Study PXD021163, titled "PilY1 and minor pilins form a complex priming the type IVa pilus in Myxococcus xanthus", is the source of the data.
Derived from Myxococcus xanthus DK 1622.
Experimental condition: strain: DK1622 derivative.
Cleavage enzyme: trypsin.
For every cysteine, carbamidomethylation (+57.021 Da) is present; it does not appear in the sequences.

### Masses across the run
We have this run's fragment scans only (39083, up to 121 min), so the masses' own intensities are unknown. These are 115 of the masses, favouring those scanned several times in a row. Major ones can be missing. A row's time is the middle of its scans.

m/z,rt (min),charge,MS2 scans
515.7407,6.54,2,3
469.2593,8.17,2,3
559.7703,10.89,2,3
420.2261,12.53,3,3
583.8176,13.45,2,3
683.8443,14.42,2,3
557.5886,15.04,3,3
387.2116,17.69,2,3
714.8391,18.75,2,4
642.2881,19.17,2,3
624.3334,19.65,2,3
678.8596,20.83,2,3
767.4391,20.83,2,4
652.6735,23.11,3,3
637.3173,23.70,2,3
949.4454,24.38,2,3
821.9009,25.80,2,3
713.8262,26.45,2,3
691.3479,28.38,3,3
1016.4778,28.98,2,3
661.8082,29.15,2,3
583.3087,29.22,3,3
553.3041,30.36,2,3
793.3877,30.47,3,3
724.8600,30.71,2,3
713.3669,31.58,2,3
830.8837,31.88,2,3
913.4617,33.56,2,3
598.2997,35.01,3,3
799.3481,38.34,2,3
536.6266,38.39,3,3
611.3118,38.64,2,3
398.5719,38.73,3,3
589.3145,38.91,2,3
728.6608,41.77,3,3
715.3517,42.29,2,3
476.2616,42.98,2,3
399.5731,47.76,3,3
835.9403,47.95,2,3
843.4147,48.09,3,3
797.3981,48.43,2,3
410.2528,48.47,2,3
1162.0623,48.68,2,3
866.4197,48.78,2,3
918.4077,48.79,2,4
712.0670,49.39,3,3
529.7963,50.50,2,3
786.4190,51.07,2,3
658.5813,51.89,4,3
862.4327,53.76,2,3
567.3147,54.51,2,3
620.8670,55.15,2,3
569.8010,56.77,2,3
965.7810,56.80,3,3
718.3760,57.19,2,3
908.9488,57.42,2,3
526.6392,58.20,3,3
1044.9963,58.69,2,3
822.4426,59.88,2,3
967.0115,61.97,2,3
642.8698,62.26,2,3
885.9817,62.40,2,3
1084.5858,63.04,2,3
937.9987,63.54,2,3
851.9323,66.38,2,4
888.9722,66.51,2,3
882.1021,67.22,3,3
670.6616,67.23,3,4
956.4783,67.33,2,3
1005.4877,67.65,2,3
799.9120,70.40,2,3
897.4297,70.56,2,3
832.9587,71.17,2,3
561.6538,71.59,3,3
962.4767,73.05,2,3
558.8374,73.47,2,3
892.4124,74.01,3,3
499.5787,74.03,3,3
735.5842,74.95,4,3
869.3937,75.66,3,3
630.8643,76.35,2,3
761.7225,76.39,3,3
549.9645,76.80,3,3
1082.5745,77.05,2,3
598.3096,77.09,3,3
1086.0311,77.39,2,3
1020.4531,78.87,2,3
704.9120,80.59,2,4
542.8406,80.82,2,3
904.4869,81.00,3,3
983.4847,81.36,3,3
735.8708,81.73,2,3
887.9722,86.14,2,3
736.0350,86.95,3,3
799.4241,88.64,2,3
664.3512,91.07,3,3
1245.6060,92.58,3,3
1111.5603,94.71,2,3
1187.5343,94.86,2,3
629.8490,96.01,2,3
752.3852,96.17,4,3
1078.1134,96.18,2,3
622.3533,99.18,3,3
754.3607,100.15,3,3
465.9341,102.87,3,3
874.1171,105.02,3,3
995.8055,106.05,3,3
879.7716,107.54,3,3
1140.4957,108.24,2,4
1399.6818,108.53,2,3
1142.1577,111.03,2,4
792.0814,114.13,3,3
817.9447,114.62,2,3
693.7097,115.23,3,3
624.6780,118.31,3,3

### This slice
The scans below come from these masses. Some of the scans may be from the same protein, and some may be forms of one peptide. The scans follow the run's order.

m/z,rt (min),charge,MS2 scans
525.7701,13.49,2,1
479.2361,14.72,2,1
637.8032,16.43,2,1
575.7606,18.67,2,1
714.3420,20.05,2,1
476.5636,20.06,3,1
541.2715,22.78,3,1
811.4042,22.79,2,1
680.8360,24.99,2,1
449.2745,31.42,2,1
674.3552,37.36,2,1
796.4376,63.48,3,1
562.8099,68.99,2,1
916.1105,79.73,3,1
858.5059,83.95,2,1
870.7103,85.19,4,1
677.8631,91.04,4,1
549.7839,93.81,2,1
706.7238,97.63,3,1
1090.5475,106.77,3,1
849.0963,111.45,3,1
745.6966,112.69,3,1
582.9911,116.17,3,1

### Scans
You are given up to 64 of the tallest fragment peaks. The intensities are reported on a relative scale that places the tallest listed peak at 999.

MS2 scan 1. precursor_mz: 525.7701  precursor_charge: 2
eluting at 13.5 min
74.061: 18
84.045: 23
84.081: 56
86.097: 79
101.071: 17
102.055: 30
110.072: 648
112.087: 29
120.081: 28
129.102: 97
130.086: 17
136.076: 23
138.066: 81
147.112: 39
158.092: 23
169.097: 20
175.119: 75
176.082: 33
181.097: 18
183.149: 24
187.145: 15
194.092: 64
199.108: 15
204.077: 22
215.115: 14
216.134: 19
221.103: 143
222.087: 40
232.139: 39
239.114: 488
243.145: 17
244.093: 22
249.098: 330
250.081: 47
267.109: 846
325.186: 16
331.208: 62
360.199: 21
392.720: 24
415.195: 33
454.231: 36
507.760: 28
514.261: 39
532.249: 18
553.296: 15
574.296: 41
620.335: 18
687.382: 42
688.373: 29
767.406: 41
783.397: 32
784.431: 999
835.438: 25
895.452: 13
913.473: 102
Candidate sequences:
1) HEPLNEVGR [99%]
Fragment matches: imm(E-H2O) (84.045), imm(L/I) (86.097), imm(E) (102.055), imm(H) (110.072), imm(R-NH3) (112.087), y1-NH3 (158.092), y1 (175.119), y2-NH3 (215.115), y2 (232.139), a2 (239.114), int. NE (244.093), b2-H2O (249.098), b2 (267.109), int. PLN (325.186), y3 (331.208), y7²⁺ (392.720), int. EPLN (454.231), int. PLNEV (553.296), y5 (574.296), y6 (687.382), y7-NH3 (767.406), y7 (784.431), y8 (913.473)

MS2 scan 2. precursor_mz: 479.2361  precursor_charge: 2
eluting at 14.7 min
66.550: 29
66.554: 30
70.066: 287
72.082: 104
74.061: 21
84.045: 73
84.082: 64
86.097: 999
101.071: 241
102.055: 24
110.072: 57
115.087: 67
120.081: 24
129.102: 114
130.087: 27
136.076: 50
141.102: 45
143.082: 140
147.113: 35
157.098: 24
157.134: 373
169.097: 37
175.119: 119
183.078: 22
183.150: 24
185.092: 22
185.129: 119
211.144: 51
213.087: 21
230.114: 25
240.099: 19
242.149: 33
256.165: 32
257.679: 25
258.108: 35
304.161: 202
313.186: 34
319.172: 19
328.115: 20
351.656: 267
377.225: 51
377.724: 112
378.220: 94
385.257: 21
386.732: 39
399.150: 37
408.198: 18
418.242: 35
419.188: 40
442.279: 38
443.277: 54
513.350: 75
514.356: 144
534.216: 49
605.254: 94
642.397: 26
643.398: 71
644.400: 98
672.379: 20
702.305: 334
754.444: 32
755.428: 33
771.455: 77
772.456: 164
Candidate sequences:
1) AALPADDER [99%]
Fragment matches: imm(P) (70.066), imm(E-H2O) (84.045), imm(L/I) (86.097), imm(E) (102.055), a2 (115.087), int. PA-CO (141.102), b2 (143.082), int. AL-CO (157.134), int. PA (169.097), y1 (175.119), int. LP-CO (183.150), int. AL (185.129), int. LP (211.144), b3 (256.165), y2 (304.161), y6²⁺ (351.656), int. PADD (399.150), y7²⁺ (408.198), y3 (419.188), y4 (534.216), y5 (605.254), y6 (702.305)

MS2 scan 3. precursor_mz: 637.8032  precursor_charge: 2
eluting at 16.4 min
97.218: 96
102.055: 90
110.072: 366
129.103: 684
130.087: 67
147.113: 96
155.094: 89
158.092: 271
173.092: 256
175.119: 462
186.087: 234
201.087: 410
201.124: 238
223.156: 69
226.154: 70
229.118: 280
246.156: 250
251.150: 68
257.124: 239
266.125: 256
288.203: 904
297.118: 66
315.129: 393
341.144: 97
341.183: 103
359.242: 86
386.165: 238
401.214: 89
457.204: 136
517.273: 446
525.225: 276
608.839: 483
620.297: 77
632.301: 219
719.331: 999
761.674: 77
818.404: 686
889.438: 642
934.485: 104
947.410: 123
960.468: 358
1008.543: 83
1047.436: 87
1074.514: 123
Candidate sequences:
1) AENAAVSDAAEAR [99%]
Fragment matches: imm(E) (102.055), y1-NH3 (158.092), a2 (173.092), y1 (175.119), int. NA (186.087), b2 (201.087), y2 (246.156), int. NAA (257.124), b3-H2O (297.118), b3 (315.129), b4 (386.165), b5 (457.204), y5 (517.273), y6 (632.301), y7 (719.331), y8 (818.404), y9 (889.438), y10 (960.468), y11 (1074.514)

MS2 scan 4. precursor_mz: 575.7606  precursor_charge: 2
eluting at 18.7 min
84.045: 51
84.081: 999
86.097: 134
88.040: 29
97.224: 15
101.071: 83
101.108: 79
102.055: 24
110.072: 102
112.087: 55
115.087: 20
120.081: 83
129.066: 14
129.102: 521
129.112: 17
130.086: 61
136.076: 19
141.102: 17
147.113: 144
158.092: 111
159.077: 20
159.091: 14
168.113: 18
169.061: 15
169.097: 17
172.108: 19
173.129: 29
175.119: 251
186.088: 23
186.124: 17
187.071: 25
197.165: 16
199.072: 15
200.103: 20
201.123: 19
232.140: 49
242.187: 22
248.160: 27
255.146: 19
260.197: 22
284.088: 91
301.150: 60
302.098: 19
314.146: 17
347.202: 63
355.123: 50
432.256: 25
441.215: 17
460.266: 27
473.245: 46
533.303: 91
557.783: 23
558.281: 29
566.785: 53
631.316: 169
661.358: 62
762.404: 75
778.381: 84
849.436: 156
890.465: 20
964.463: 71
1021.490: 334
Candidate sequences:
1) EGDAFGTGPGSR [99%]
Fragment matches: imm(E-H2O) (84.045), imm(D) (88.040), a1 (102.055), imm(R-NH3) (112.087), imm(F) (120.081), imm(R) (129.112), y1-NH3 (158.092), a2 (159.077), b2-H2O (169.061), y1 (175.119), b2 (187.071), b3-H2O (284.088), b3 (302.098), b4-H2O (355.123), y5 (473.245), y7 (631.316), y8 (778.381), y9 (849.436), y10 (964.463), y11 (1021.490)

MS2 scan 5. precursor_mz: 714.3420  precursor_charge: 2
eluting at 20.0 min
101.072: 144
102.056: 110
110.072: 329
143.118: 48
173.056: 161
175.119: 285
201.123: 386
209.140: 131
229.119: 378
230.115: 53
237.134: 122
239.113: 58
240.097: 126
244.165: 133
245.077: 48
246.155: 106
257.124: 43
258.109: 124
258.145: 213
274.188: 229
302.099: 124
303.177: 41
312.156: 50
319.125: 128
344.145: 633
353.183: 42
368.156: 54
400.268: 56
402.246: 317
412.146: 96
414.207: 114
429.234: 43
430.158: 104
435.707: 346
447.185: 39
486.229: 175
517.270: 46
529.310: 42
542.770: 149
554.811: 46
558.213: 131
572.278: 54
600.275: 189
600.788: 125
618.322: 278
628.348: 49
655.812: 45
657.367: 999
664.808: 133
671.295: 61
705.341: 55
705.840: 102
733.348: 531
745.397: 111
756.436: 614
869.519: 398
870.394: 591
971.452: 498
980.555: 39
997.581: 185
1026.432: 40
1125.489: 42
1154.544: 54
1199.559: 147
Candidate sequences:
1) VEDLTHDTDVQR [99%]
Fragment matches: imm(Q) (101.072), imm(E) (102.056), imm(H) (110.072), y1 (175.119), a2 (201.123), b2 (229.119), int. TH (239.113), int. ED (245.077), y2 (303.177), b3 (344.145), y3 (402.246), y7²⁺ (435.707), y8²⁺ (486.229), y4 (517.270), y9²⁺ (542.770), y10²⁺ (600.275), y5 (618.322), y11-H2O²⁺ (655.812), y11²⁺ (664.808), precursor-H2O²⁺ (705.341), y6 (733.348), y7 (870.394), y8 (971.452), b9 (1026.432), b10 (1125.489), y10 (1199.559)

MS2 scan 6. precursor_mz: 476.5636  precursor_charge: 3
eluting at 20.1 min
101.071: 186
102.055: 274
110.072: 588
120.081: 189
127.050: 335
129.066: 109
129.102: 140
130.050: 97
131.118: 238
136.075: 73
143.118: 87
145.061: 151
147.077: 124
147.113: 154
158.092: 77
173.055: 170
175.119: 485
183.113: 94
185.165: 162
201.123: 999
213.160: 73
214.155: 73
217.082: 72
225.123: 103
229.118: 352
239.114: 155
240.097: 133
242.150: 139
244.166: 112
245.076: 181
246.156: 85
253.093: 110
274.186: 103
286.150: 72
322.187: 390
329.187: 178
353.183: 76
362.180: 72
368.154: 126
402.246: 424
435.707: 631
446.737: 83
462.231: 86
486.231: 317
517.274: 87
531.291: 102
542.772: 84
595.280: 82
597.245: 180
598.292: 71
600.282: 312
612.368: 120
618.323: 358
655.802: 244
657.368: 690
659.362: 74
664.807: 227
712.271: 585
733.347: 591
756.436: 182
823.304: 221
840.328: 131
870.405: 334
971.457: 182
The same neutral mass as scan 5, at another charge and at about the same time. The peaks in common include scan 5's y6, y7, y7²⁺, y8, y8²⁺, y9²⁺, y10²⁺ and y11²⁺.
Candidate sequences:
1) VEDLTHDTDVQR [99%]
Fragment matches: imm(Q) (101.071), imm(E) (102.055), imm(H) (110.072), y1-NH3 (158.092), y1 (175.119), a2 (201.123), int. DT (217.082), b2 (229.118), int. TH (239.114), int. ED (245.076), int. HD (253.093), y2-NH3 (286.150), y3 (402.246), y7²⁺ (435.707), y8²⁺ (486.231), y4 (517.274), y9²⁺ (542.772), y10²⁺ (600.282), y5 (618.323), y11-H2O²⁺ (655.802), y11²⁺ (664.807), y6 (733.347), y7 (870.405), y8 (971.457)

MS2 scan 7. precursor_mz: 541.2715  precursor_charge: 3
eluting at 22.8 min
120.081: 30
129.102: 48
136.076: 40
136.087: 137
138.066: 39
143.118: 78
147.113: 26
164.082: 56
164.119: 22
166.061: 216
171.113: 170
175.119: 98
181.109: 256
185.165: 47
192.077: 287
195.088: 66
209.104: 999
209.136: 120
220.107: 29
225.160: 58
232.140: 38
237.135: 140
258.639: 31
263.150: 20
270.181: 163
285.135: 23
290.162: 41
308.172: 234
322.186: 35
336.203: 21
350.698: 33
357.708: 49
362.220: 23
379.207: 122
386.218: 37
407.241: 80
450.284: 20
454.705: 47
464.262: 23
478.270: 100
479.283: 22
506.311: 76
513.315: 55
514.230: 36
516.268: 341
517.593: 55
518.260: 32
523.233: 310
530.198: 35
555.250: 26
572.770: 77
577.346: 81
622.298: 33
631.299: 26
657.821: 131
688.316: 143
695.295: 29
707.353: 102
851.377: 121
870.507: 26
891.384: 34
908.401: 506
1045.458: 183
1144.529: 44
Candidate sequences:
1) AHVAVVHGYGDHFGR [99%]
Fragment matches: imm(F) (120.081), imm(Y) (136.076), int. VA-CO (143.118), int. VA (171.113), y1 (175.119), a2 (181.109), int. HG (195.088), b2 (209.104), y2 (232.140), int. HV (237.135), y4²⁺ (258.639), int. VAV (270.181), int. HF (285.135), b3-H2O (290.162), b3 (308.172), int. VVH (336.203), b7²⁺ (357.708), b4 (379.207), b8²⁺ (386.218), int. HVAV (407.241), a5 (450.284), y8²⁺ (454.705), b5 (478.270), y9-H2O²⁺ (514.230), y4 (516.268), y14³⁺ (517.593), y9²⁺ (523.233), y10²⁺ (572.770), b6 (577.346), b12²⁺ (622.298), y5 (631.299), y12²⁺ (657.821), y6 (688.316), y13²⁺ (707.353), y7 (851.377), y8-NH3 (891.384), y8 (908.401), y9 (1045.458), y10 (1144.529)

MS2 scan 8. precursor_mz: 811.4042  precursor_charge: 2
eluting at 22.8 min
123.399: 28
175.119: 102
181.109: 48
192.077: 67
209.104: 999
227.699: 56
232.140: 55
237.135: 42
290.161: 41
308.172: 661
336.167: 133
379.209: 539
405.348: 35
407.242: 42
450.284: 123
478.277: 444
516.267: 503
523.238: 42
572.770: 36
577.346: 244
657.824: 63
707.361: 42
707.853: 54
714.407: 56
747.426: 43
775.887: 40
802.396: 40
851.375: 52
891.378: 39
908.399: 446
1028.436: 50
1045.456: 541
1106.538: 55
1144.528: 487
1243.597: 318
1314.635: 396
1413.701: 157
The same neutral mass as scan 7, in a different charge state and at about the same time. The peaks in common include scan 7's y7, y8, y9, y9²⁺, y10, y10²⁺, y12²⁺ and y13²⁺.
Candidate sequences:
1) AHVAVVHGYGDHFGR [99%]
Fragment matches: y1 (175.119), a2 (181.109), b2 (209.104), y2 (232.140), int. HV (237.135), b3-H2O (290.161), b3 (308.172), b4 (379.209), int. HVAV (407.242), a5 (450.284), b5 (478.277), y4 (516.267), y9²⁺ (523.238), y10²⁺ (572.770), b6 (577.346), y12²⁺ (657.824), y13²⁺ (707.361), b7 (714.407), y14²⁺ (775.887), precursor-H2O²⁺ (802.396), y7 (851.375), y8-NH3 (891.378), y8 (908.399), y9-NH3 (1028.436), y9 (1045.456), b11 (1106.538), y10 (1144.528), b12 (1243.597), y12 (1314.635), y13 (1413.701)

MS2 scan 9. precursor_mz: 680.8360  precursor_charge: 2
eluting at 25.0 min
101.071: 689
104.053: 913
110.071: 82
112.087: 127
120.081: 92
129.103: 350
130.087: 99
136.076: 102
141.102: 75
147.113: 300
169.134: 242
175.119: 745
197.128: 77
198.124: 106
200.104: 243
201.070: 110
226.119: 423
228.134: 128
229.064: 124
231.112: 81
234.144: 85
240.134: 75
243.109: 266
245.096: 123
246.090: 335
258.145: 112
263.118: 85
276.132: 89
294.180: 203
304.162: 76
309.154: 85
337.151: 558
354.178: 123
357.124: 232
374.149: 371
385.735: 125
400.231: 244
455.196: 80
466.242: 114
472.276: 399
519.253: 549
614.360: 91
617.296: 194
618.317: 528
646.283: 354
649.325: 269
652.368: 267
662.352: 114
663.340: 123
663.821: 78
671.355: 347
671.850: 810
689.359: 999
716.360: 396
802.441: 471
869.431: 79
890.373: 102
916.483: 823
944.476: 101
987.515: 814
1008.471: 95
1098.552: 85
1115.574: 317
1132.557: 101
Candidate sequences:
1) MNQANLAVSQER [99%]
Fragment matches: imm(Q) (101.071), imm(M) (104.053), imm(R-NH3) (112.087), y1 (175.119), int. QA (200.104), int. NL (228.134), b2-NH3 (229.064), int. AVS-H2O (240.134), int. NQ (243.109), b2 (246.090), int. AVS (258.145), y2 (304.162), b3-NH3 (357.124), b3 (374.149), y4 (519.253), y5 (618.317), y6-H2O (671.355), y6 (689.359), y7 (802.441), y8 (916.483), y9 (987.515), y10-NH3 (1098.552), y10 (1115.574)

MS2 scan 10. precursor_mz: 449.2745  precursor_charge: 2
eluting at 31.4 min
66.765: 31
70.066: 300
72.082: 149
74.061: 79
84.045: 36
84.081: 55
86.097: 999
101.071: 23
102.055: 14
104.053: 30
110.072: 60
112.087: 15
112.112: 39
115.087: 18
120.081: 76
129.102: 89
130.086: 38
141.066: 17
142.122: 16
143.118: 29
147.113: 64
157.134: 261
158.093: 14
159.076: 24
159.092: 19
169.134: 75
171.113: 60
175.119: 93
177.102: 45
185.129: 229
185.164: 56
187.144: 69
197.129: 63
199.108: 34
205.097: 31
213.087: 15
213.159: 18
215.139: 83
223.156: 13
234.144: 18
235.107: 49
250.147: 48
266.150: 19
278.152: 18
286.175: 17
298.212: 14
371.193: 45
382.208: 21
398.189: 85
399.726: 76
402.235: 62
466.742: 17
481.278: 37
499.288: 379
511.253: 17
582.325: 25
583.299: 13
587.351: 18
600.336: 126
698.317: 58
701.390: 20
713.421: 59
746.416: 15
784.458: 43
Candidate sequences:
1) LAITPPASK [99%]
Fragment matches: imm(P) (70.066), imm(T) (74.061), imm(K-NH3) (84.081), imm(L/I) (86.097), y1-H2O (129.102), y1-NH3 (130.086), int. AS-H2O (141.066), y1 (147.113), a2 (157.134), int. AS (159.076), int. TP-CO (171.113), b2 (185.129), int. IT-CO (187.144), int. IT-H2O (197.129), int. TP (199.108), int. IT (215.139), y2 (234.144), y5²⁺ (250.147), int. PPA (266.150), int. AIT (286.175), b3 (298.212), y4 (402.235), y5-H2O (481.278), y5 (499.288), y6-H2O (582.325), y6 (600.336), y7 (713.421), y8 (784.458)

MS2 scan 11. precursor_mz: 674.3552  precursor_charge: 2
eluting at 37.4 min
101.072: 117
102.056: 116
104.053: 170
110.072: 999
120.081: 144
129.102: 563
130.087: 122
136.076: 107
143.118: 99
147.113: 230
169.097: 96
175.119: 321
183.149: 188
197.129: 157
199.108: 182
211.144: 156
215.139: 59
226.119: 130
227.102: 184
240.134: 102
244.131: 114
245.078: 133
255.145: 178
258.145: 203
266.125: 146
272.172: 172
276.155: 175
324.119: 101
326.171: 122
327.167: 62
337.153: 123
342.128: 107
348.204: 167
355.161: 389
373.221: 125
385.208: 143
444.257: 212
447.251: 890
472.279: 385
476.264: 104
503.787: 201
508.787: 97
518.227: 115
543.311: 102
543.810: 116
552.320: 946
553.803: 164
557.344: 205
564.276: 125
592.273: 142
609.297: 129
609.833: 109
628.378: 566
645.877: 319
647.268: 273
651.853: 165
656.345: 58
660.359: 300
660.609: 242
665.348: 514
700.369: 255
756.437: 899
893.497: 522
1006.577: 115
Candidate sequences:
1) EDPLHQAIATPR [99%]
Fragment matches: imm(Q) (101.072), a1 (102.056), imm(H) (110.072), y1 (175.119), int. PL-CO (183.149), int. TP (199.108), int. PL (211.144), b2 (245.078), y2-NH3 (255.145), int. HQ (266.125), y2 (272.172), b3-H2O (324.119), int. DPL (326.171), b3 (342.128), int. PLH (348.204), y3 (373.221), y4 (444.257), y8²⁺ (447.251), int. PLHQ (476.264), y10-H2O²⁺ (543.311), y10-NH3²⁺ (543.810), y10²⁺ (552.320), y5 (557.344), a5 (564.276), b5 (592.273), y11²⁺ (609.833), y6 (628.378), precursor-H2O²⁺ (665.348), y7 (756.437), y8 (893.497), y9 (1006.577)

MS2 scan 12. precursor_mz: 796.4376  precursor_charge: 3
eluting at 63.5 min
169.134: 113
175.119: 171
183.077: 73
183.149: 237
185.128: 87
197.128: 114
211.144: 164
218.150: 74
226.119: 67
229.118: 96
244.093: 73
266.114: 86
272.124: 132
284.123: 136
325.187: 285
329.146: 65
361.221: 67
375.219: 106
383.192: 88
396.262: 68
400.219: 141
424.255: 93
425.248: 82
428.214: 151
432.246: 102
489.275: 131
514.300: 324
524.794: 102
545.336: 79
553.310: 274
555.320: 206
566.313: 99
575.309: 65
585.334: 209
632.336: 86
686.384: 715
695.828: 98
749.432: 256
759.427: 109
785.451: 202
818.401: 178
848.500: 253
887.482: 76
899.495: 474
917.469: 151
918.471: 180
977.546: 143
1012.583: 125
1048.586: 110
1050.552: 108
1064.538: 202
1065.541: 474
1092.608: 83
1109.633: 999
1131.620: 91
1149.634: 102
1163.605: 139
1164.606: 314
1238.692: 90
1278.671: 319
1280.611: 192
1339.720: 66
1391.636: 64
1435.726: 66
Candidate sequences:
1) KPQAQPVVEATEPLNVTAPLER [99%]
Fragment matches: int. PV-CO (169.134), y1 (175.119), int. PL-CO (183.149), int. PV (197.128), int. PL (211.144), int. PQ (226.119), int. VE (229.118), int. QPV (325.187), b7²⁺ (375.219), y3-NH3 (400.219), int. QPVV (424.255), b4 (425.248), b9²⁺ (489.275), y4 (514.300), b10²⁺ (524.794), b5 (553.310), y10²⁺ (555.320), b11-H2O²⁺ (566.313), y5 (585.334), y6 (686.384), b7 (749.432), y7 (785.451), b8 (848.500), y8 (899.495), b9 (977.546), y9 (1012.583), b10 (1048.586), y10-NH3 (1092.608), y10 (1109.633), b11-H2O (1131.620), b11 (1149.634), b12 (1278.671), y12 (1339.720)
Another precursor seems to contribute: GVDGVVFVADSQIER, charge 2, m/z 795.91; its peaks: b3 (272.124), b4 (329.146), b5 (428.214), y5 (632.336), y7 (818.401), y8 (917.469), y9 (1064.538), y10 (1163.605)

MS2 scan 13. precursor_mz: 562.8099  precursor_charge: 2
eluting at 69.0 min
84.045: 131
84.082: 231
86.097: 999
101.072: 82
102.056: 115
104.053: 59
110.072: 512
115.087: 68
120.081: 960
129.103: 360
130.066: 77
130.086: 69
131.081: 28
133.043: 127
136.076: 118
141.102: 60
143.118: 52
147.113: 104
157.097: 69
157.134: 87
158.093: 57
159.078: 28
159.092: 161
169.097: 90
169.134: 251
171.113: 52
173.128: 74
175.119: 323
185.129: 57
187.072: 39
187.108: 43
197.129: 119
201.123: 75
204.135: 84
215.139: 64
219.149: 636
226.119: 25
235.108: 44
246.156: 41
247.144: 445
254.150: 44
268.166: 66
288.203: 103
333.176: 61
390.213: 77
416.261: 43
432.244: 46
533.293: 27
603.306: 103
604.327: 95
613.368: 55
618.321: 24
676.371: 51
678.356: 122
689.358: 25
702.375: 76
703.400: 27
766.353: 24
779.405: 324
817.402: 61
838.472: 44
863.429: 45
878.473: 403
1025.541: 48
Candidate sequences:
1) VFVTDFGLAR [95%]
Fragment matches: imm(L/I) (86.097), imm(F) (120.081), int. GL-CO (143.118), int. LA-CO (157.134), y1-NH3 (158.093), int. GL (171.113), int. VT-CO (173.128), y1 (175.119), int. LA (185.129), int. VT (201.123), a2 (219.149), y2 (246.156), b2 (247.144), y4 (416.261), y6 (678.356), y7 (779.405), y8 (878.473), y9 (1025.541)

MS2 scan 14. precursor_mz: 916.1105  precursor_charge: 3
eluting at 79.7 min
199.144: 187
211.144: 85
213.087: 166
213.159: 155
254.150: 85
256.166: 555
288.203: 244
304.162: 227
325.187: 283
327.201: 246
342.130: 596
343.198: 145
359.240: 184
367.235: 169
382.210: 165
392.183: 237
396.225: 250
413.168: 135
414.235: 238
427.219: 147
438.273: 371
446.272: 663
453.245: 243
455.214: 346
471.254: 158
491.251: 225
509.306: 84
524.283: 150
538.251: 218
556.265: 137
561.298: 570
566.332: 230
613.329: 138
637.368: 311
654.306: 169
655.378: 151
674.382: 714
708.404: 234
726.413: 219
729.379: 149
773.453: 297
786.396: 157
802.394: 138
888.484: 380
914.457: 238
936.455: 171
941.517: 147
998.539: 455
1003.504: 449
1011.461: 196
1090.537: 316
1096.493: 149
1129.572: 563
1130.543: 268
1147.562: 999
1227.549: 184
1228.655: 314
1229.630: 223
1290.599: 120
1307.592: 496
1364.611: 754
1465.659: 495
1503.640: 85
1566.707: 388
Candidate sequences:
1) ALAASIGAAPDEITTGCGSDDVIDSALR [99%]
Fragment matches: int. PD (213.087), int. VI (213.159), b3 (256.166), y2 (288.203), b4 (327.201), int. PDE (342.130), int. LAAS (343.198), y3 (359.240), b5-H2O (396.225), int. APDE (413.168), b5 (414.235), y4 (446.272), int. PDEI (455.214), b6-H2O (509.306), int. PDEIT (556.265), y5 (561.298), b7-H2O (566.332), b8-H2O (637.368), b8 (655.378), y6 (674.382), b9-H2O (708.404), b9 (726.413), y7 (773.453), y8 (888.484), y9 (1003.504), y10 (1090.537), y11 (1147.562), y12 (1307.592), y13 (1364.611), y14 (1465.659), y15 (1566.707)

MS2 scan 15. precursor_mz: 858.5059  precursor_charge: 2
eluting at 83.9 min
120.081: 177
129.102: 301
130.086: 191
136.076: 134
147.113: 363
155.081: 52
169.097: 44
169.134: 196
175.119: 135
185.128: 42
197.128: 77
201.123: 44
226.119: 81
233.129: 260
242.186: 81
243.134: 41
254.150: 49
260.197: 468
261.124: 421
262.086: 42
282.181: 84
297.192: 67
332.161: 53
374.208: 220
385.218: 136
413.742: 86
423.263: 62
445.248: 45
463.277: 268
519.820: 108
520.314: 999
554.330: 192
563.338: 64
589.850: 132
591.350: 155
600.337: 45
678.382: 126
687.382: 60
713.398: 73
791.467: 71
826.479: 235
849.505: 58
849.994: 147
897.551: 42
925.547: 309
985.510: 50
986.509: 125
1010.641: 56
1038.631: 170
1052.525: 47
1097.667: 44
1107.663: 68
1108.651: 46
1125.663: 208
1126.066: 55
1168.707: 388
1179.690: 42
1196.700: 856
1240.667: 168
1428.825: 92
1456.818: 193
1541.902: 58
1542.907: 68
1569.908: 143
Candidate sequences:
1) RVEGLTGLVLSAPYLK [99%]
Fragment matches: y1-H2O (129.102), y1-NH3 (130.086), imm(Y) (136.076), y1 (147.113), int. AP (169.097), int. LS (201.123), int. PY-CO (233.129), y2-H2O (242.186), y2 (260.197), int. PY (261.124), int. APY (332.161), int. PYL (374.208), b3 (385.218), b8²⁺ (413.742), y3 (423.263), int. APYL (445.248), b9²⁺ (463.277), b10²⁺ (519.820), y4 (520.314), b11-H2O²⁺ (554.330), b11²⁺ (563.338), b12-H2O²⁺ (589.850), y5 (591.350), y6 (678.382), b7 (713.398), y7 (791.467), b8 (826.479), precursor-H2O²⁺ (849.505), precursor-NH3²⁺ (849.994), a9 (897.551), b9 (925.547), a10 (1010.641), b10 (1038.631), a11 (1097.667), b11-H2O (1107.663), b11 (1125.663), a12 (1168.707), b12 (1196.700), a14 (1428.825), b14 (1456.818), y15-H2O (1541.902), y15-H2O iso1 (1542.907), b15 (1569.908)

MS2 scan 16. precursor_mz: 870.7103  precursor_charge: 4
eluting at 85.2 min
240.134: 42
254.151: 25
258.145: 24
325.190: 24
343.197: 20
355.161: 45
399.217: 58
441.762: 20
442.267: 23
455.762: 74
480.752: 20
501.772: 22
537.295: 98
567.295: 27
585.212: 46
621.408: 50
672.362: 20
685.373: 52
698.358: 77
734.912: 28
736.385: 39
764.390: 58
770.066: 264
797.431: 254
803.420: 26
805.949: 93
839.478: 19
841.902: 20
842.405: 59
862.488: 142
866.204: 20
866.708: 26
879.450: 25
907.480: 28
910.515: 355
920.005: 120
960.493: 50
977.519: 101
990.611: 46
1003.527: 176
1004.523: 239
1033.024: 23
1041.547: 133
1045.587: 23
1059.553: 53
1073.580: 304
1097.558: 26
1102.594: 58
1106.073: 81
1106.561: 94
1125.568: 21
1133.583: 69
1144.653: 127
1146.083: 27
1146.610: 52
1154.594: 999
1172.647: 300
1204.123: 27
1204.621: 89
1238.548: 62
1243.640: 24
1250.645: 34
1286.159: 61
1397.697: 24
Candidate sequences:
1) APRPFEVIYVPEQDDLAAVRPSLSETPVVER [99%]
Fragment matches: int. PEQ (355.161), b7²⁺ (399.217), b8²⁺ (455.762), b9²⁺ (537.295), int. PEQDD (585.212), y12²⁺ (685.373), b6 (698.358), y13²⁺ (734.912), y21³⁺ (770.066), b7 (797.431), y15²⁺ (805.949), y16²⁺ (862.488), precursor-H2O⁴⁺ (866.204), b8 (910.515), y17²⁺ (920.005), y18²⁺ (977.519), y19-NH3²⁺ (1033.024), y19²⁺ (1041.547), a9 (1045.587), b29³⁺ (1059.553), b9 (1073.580), y20-NH3²⁺ (1097.558), y20²⁺ (1106.073), a10 (1144.653), y21-NH3²⁺ (1146.083), y21²⁺ (1154.594), b10 (1172.647), y22²⁺ (1204.123)

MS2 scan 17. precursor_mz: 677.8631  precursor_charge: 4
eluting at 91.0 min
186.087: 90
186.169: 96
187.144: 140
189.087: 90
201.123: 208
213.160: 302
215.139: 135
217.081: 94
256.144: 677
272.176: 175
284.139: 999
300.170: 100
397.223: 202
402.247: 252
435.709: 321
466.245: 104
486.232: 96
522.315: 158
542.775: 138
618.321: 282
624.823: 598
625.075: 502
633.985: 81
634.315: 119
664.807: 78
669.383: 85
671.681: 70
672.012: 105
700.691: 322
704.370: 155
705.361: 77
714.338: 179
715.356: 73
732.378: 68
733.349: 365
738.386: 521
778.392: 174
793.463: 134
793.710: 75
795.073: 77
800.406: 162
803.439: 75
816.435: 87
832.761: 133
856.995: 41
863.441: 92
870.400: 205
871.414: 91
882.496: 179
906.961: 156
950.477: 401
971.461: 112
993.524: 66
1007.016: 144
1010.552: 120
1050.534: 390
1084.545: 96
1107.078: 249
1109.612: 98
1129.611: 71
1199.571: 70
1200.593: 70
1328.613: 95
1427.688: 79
Compared with scan 5, the neutral mass is about 1280.75 Da heavier. The peaks in common include that scan's y6, y7, y7²⁺, y8, y8²⁺, y9²⁺, y10 and y11²⁺.
Candidate sequences:
1) LVPWLSISSGLKVEDLTHDTDVQR [99%]
Fragment matches: int. LT-CO (187.144), int. DT-CO (189.087), int. LS (201.123), b2 (213.160), int. LT (215.139), int. DT (217.081), int. PW-CO (256.144), int. WL-CO (272.176), int. PW (284.139), int. WL (300.170), int. PWL (397.223), y3 (402.247), y7²⁺ (435.709), y8²⁺ (486.232), y9²⁺ (542.775), y5 (618.321), y22⁴⁺ (624.823), y22⁴⁺ iso1 (625.075), y17³⁺ (633.985), y17³⁺ iso1 (634.315), y11²⁺ (664.807), y18³⁺ (671.681), y18³⁺ iso1 (672.012), y19³⁺ (700.691), y12²⁺ (714.338), y6 (733.349), y20³⁺ (738.386), y13²⁺ (778.392), y21³⁺ (800.406), y22³⁺ (832.761), y15²⁺ (863.441), y7 (870.400), y16²⁺ (906.961), y17²⁺ (950.477), y8 (971.461), y18²⁺ (1007.016), y19²⁺ (1050.534), y9 (1084.545), y20²⁺ (1107.078), y10 (1199.571), y11 (1328.613), y12 (1427.688)

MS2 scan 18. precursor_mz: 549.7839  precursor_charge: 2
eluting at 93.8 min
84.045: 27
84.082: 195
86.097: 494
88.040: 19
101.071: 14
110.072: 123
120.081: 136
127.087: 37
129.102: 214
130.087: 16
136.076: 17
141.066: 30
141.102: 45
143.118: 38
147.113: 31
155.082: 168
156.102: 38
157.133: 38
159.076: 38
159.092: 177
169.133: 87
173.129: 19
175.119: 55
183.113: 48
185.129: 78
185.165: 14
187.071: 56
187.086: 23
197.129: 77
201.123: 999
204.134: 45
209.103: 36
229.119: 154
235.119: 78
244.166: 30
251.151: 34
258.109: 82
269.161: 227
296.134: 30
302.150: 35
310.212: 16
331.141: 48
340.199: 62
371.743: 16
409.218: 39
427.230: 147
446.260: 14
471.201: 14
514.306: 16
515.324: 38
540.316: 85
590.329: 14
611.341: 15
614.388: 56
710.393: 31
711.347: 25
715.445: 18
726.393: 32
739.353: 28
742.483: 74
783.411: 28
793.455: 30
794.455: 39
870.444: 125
Candidate sequences:
1) DISGWISAHL [99%]
Fragment matches: imm(L/I) (86.097), a1 (88.040), imm(H) (110.072), int. SA-H2O (141.066), int. SA (159.076), imm(W) (159.092), a2 (201.123), int. AH (209.103), b2 (229.119), y2-H2O (251.151), y2 (269.161), int. SAH (296.134), int. SGW (331.141), y3 (340.199), y4-H2O (409.218), y4 (427.230), y5 (540.316), y6 (726.393), y7 (783.411), y8 (870.444)

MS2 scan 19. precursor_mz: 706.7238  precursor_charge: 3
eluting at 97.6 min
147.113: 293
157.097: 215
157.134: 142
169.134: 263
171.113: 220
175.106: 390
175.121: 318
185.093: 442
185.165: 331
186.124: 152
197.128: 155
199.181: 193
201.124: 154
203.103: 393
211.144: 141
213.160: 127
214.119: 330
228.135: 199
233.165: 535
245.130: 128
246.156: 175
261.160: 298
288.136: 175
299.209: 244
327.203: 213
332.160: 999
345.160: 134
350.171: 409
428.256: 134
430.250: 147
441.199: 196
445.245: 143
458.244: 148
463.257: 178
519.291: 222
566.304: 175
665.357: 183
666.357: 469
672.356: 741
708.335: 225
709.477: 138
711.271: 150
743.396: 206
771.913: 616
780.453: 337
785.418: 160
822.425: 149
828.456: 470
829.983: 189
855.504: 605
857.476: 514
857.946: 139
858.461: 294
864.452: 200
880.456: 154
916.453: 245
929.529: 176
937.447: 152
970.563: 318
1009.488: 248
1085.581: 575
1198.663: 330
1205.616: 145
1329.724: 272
Candidate sequences:
1) TTFLLGGVMLDLGKPEEAVK [99%]
Fragment matches: y1 (147.113), int. GV (157.097), int. LG (171.113), a2 (175.106), b2-H2O (185.093), int. GK (186.124), b2 (203.103), int. GGV (214.119), int. LGG (228.135), int. FL-CO (233.165), int. ML (245.130), int. FL (261.160), int. GVM (288.136), y3-H2O (299.209), int. LGGV (327.203), b3-H2O (332.160), int. GGVM (345.160), b3 (350.171), b4-H2O (445.245), b4 (463.257), y12²⁺ (665.357), y6 (672.356), y14²⁺ (743.396), y15²⁺ (771.913), y16²⁺ (828.456), y8 (857.476), y9 (970.563), y10 (1085.581), y11 (1198.663)

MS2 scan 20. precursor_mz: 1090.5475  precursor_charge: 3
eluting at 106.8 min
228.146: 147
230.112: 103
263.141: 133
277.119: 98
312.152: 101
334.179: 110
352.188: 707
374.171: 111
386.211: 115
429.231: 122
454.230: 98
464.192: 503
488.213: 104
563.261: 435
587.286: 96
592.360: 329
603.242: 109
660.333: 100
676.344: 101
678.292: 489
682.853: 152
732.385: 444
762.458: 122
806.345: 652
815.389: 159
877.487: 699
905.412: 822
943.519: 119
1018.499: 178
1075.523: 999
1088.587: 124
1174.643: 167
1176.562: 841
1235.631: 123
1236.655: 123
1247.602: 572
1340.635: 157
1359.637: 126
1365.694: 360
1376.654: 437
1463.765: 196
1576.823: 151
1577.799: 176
Candidate sequences:
1) RAPPAVGIDPNFEVLDSLEATGLVQDVCER with an M+2 precursor [99%]
Fragment matches: b2 (228.146), int. ATG (230.112), int. FE (277.119), y3 (464.192), int. PNFE (488.213), y4 (563.261), int. PNFEV (587.286), b6 (592.360), y5 (678.292), b13²⁺ (682.853), b14²⁺ (732.385), b8 (762.458), y6 (806.345), b9 (877.487), y7 (905.412), y8 (1018.499), y9 (1075.523), b11 (1088.587), y10 (1176.562), y11 (1247.602), y12-NH3 (1359.637), y12 (1376.654), b14 (1463.765), b15 (1576.823)

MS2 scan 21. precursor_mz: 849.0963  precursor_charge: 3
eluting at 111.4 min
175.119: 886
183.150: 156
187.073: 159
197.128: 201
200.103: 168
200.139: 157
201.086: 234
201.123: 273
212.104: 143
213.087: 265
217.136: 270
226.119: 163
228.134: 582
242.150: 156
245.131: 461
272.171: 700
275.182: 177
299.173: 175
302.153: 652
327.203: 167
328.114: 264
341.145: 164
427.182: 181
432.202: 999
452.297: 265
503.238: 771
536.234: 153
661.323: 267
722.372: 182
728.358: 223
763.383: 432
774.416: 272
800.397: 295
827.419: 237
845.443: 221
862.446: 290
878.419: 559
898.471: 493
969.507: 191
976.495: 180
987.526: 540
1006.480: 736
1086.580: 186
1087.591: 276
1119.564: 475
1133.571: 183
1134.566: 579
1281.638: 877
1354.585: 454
Candidate sequences:
1) VAQAESLGAAVASAEALQDFIACPR [90%]
Fragment matches: y1 (175.119), int. GAA (200.103), int. LGA (242.150), y2 (272.171), b3 (299.173), y3 (432.202), y4 (503.238), y6 (763.383), b9 (827.419), y7 (878.419), b10 (898.471), y8 (1006.480), y9 (1119.564)

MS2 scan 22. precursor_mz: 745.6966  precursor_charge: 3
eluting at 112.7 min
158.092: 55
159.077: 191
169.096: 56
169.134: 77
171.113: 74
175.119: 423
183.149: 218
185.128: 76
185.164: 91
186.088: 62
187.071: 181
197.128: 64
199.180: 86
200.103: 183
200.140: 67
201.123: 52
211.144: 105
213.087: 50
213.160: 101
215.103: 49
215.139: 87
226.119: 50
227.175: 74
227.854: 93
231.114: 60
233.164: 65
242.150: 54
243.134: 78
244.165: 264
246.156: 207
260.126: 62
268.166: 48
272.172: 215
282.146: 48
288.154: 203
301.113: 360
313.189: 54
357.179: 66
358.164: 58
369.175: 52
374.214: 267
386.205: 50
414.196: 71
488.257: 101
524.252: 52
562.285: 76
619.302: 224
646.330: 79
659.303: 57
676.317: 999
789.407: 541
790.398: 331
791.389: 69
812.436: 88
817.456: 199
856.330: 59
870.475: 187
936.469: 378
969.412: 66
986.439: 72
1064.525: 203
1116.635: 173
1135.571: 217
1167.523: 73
Candidate sequences: unidentified

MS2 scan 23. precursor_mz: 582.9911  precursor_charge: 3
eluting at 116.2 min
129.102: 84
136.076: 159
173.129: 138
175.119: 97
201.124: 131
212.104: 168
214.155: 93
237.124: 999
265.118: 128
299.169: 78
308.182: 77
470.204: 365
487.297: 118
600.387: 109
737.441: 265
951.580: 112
Candidate sequences:
1) TYSLVTMTLHLLAGAR [90%]
Fragment matches: imm(Y) (136.076), int. SL-CO (173.129), y1 (175.119), int. SL (201.124), a2 (237.124), b2 (265.118), y5 (487.297), y6 (600.387), y7 (737.441), y9 (951.580)

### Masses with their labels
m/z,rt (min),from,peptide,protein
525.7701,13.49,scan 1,HEPLNEVGR,agmH
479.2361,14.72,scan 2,AALPADDER,Serine/threonine kinase family protein (Q1DG23)
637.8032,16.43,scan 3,AENAAVSDAAEAR,DNA 3'-5' helicase (Q1D937)
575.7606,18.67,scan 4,EGDAFGTGPGSR,Serine/threonine kinase family protein (Q1DG23)
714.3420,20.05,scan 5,VEDLTHDTDVQR,agmH
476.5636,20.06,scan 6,VEDLTHDTDVQR,agmH
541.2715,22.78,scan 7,AHVAVVHGYGDHFGR,agmH
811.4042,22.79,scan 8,AHVAVVHGYGDHFGR,agmH
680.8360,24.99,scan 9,MNQANLAVSQER,Serine/threonine kinase family protein (Q1DG23)
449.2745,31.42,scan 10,LAITPPASK,agmH
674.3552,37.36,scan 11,EDPLHQAIATPR,agmH
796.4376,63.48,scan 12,KPQAQPVVEATEPLNVTAPLER,Serine/threonine kinase family protein (Q1DG23)
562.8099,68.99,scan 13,VFVTDFGLAR,Serine/threonine kinase family protein (Q1DG23)
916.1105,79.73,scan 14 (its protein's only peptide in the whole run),ALAASIGAAPDEITTGCGSDDVIDSALR,hisC (rests on one peptide)
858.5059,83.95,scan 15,RVEGLTGLVLSAPYLK,agmH
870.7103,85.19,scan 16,APRPFEVIYVPEQDDLAAVRPSLSETPVVER,DNA 3'-5' helicase (Q1D937)
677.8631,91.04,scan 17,LVPWLSISSGLKVEDLTHDTDVQR,agmH
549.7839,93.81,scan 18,DISGWISAHL,agmH
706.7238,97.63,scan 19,TTFLLGGVMLDLGKPEEAVK,Serine/threonine kinase family protein (Q1DG23)
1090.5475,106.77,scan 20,RAPPAVGIDPNFEVLDSLEATGLVQDVCER with an M+2 precursor,DNA 3'-5' helicase (Q1D937)
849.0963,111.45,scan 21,VAQAESLGAAVASAEALQDFIACPR,DNA 3'-5' helicase (Q1D937)
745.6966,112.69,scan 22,unknown,-
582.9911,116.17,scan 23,TYSLVTMTLHLLAGAR,DNA 3'-5' helicase (Q1D937)

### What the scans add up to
- Scans 1, 5, 6, 7, 8, 10, 11, 15, 17 and 18: 8 peptides of Lysophospholipase AgmH (agmH, Q1D3G9). These scans cover residues 30-44, 123-147, 157-180, 184-195, 256-264 and 270-279 of its 279 residues.
- Scans 2, 4, 9, 12, 13 and 19: 6 peptides of Serine/threonine kinase family protein (MXAN_0117, Q1DG23). These scans cover residues 24-35, 185-194, 283-304, 658-669, 698-717 and 812-820 of its 924 residues.
- Scans 3, 16, 20, 21 and 23: 5 peptides of DNA 3'-5' helicase (MXAN_2617, Q1D937). These scans cover residues 25-40, 130-159, 208-220, 495-525 and 943-967 of its 1220 residues.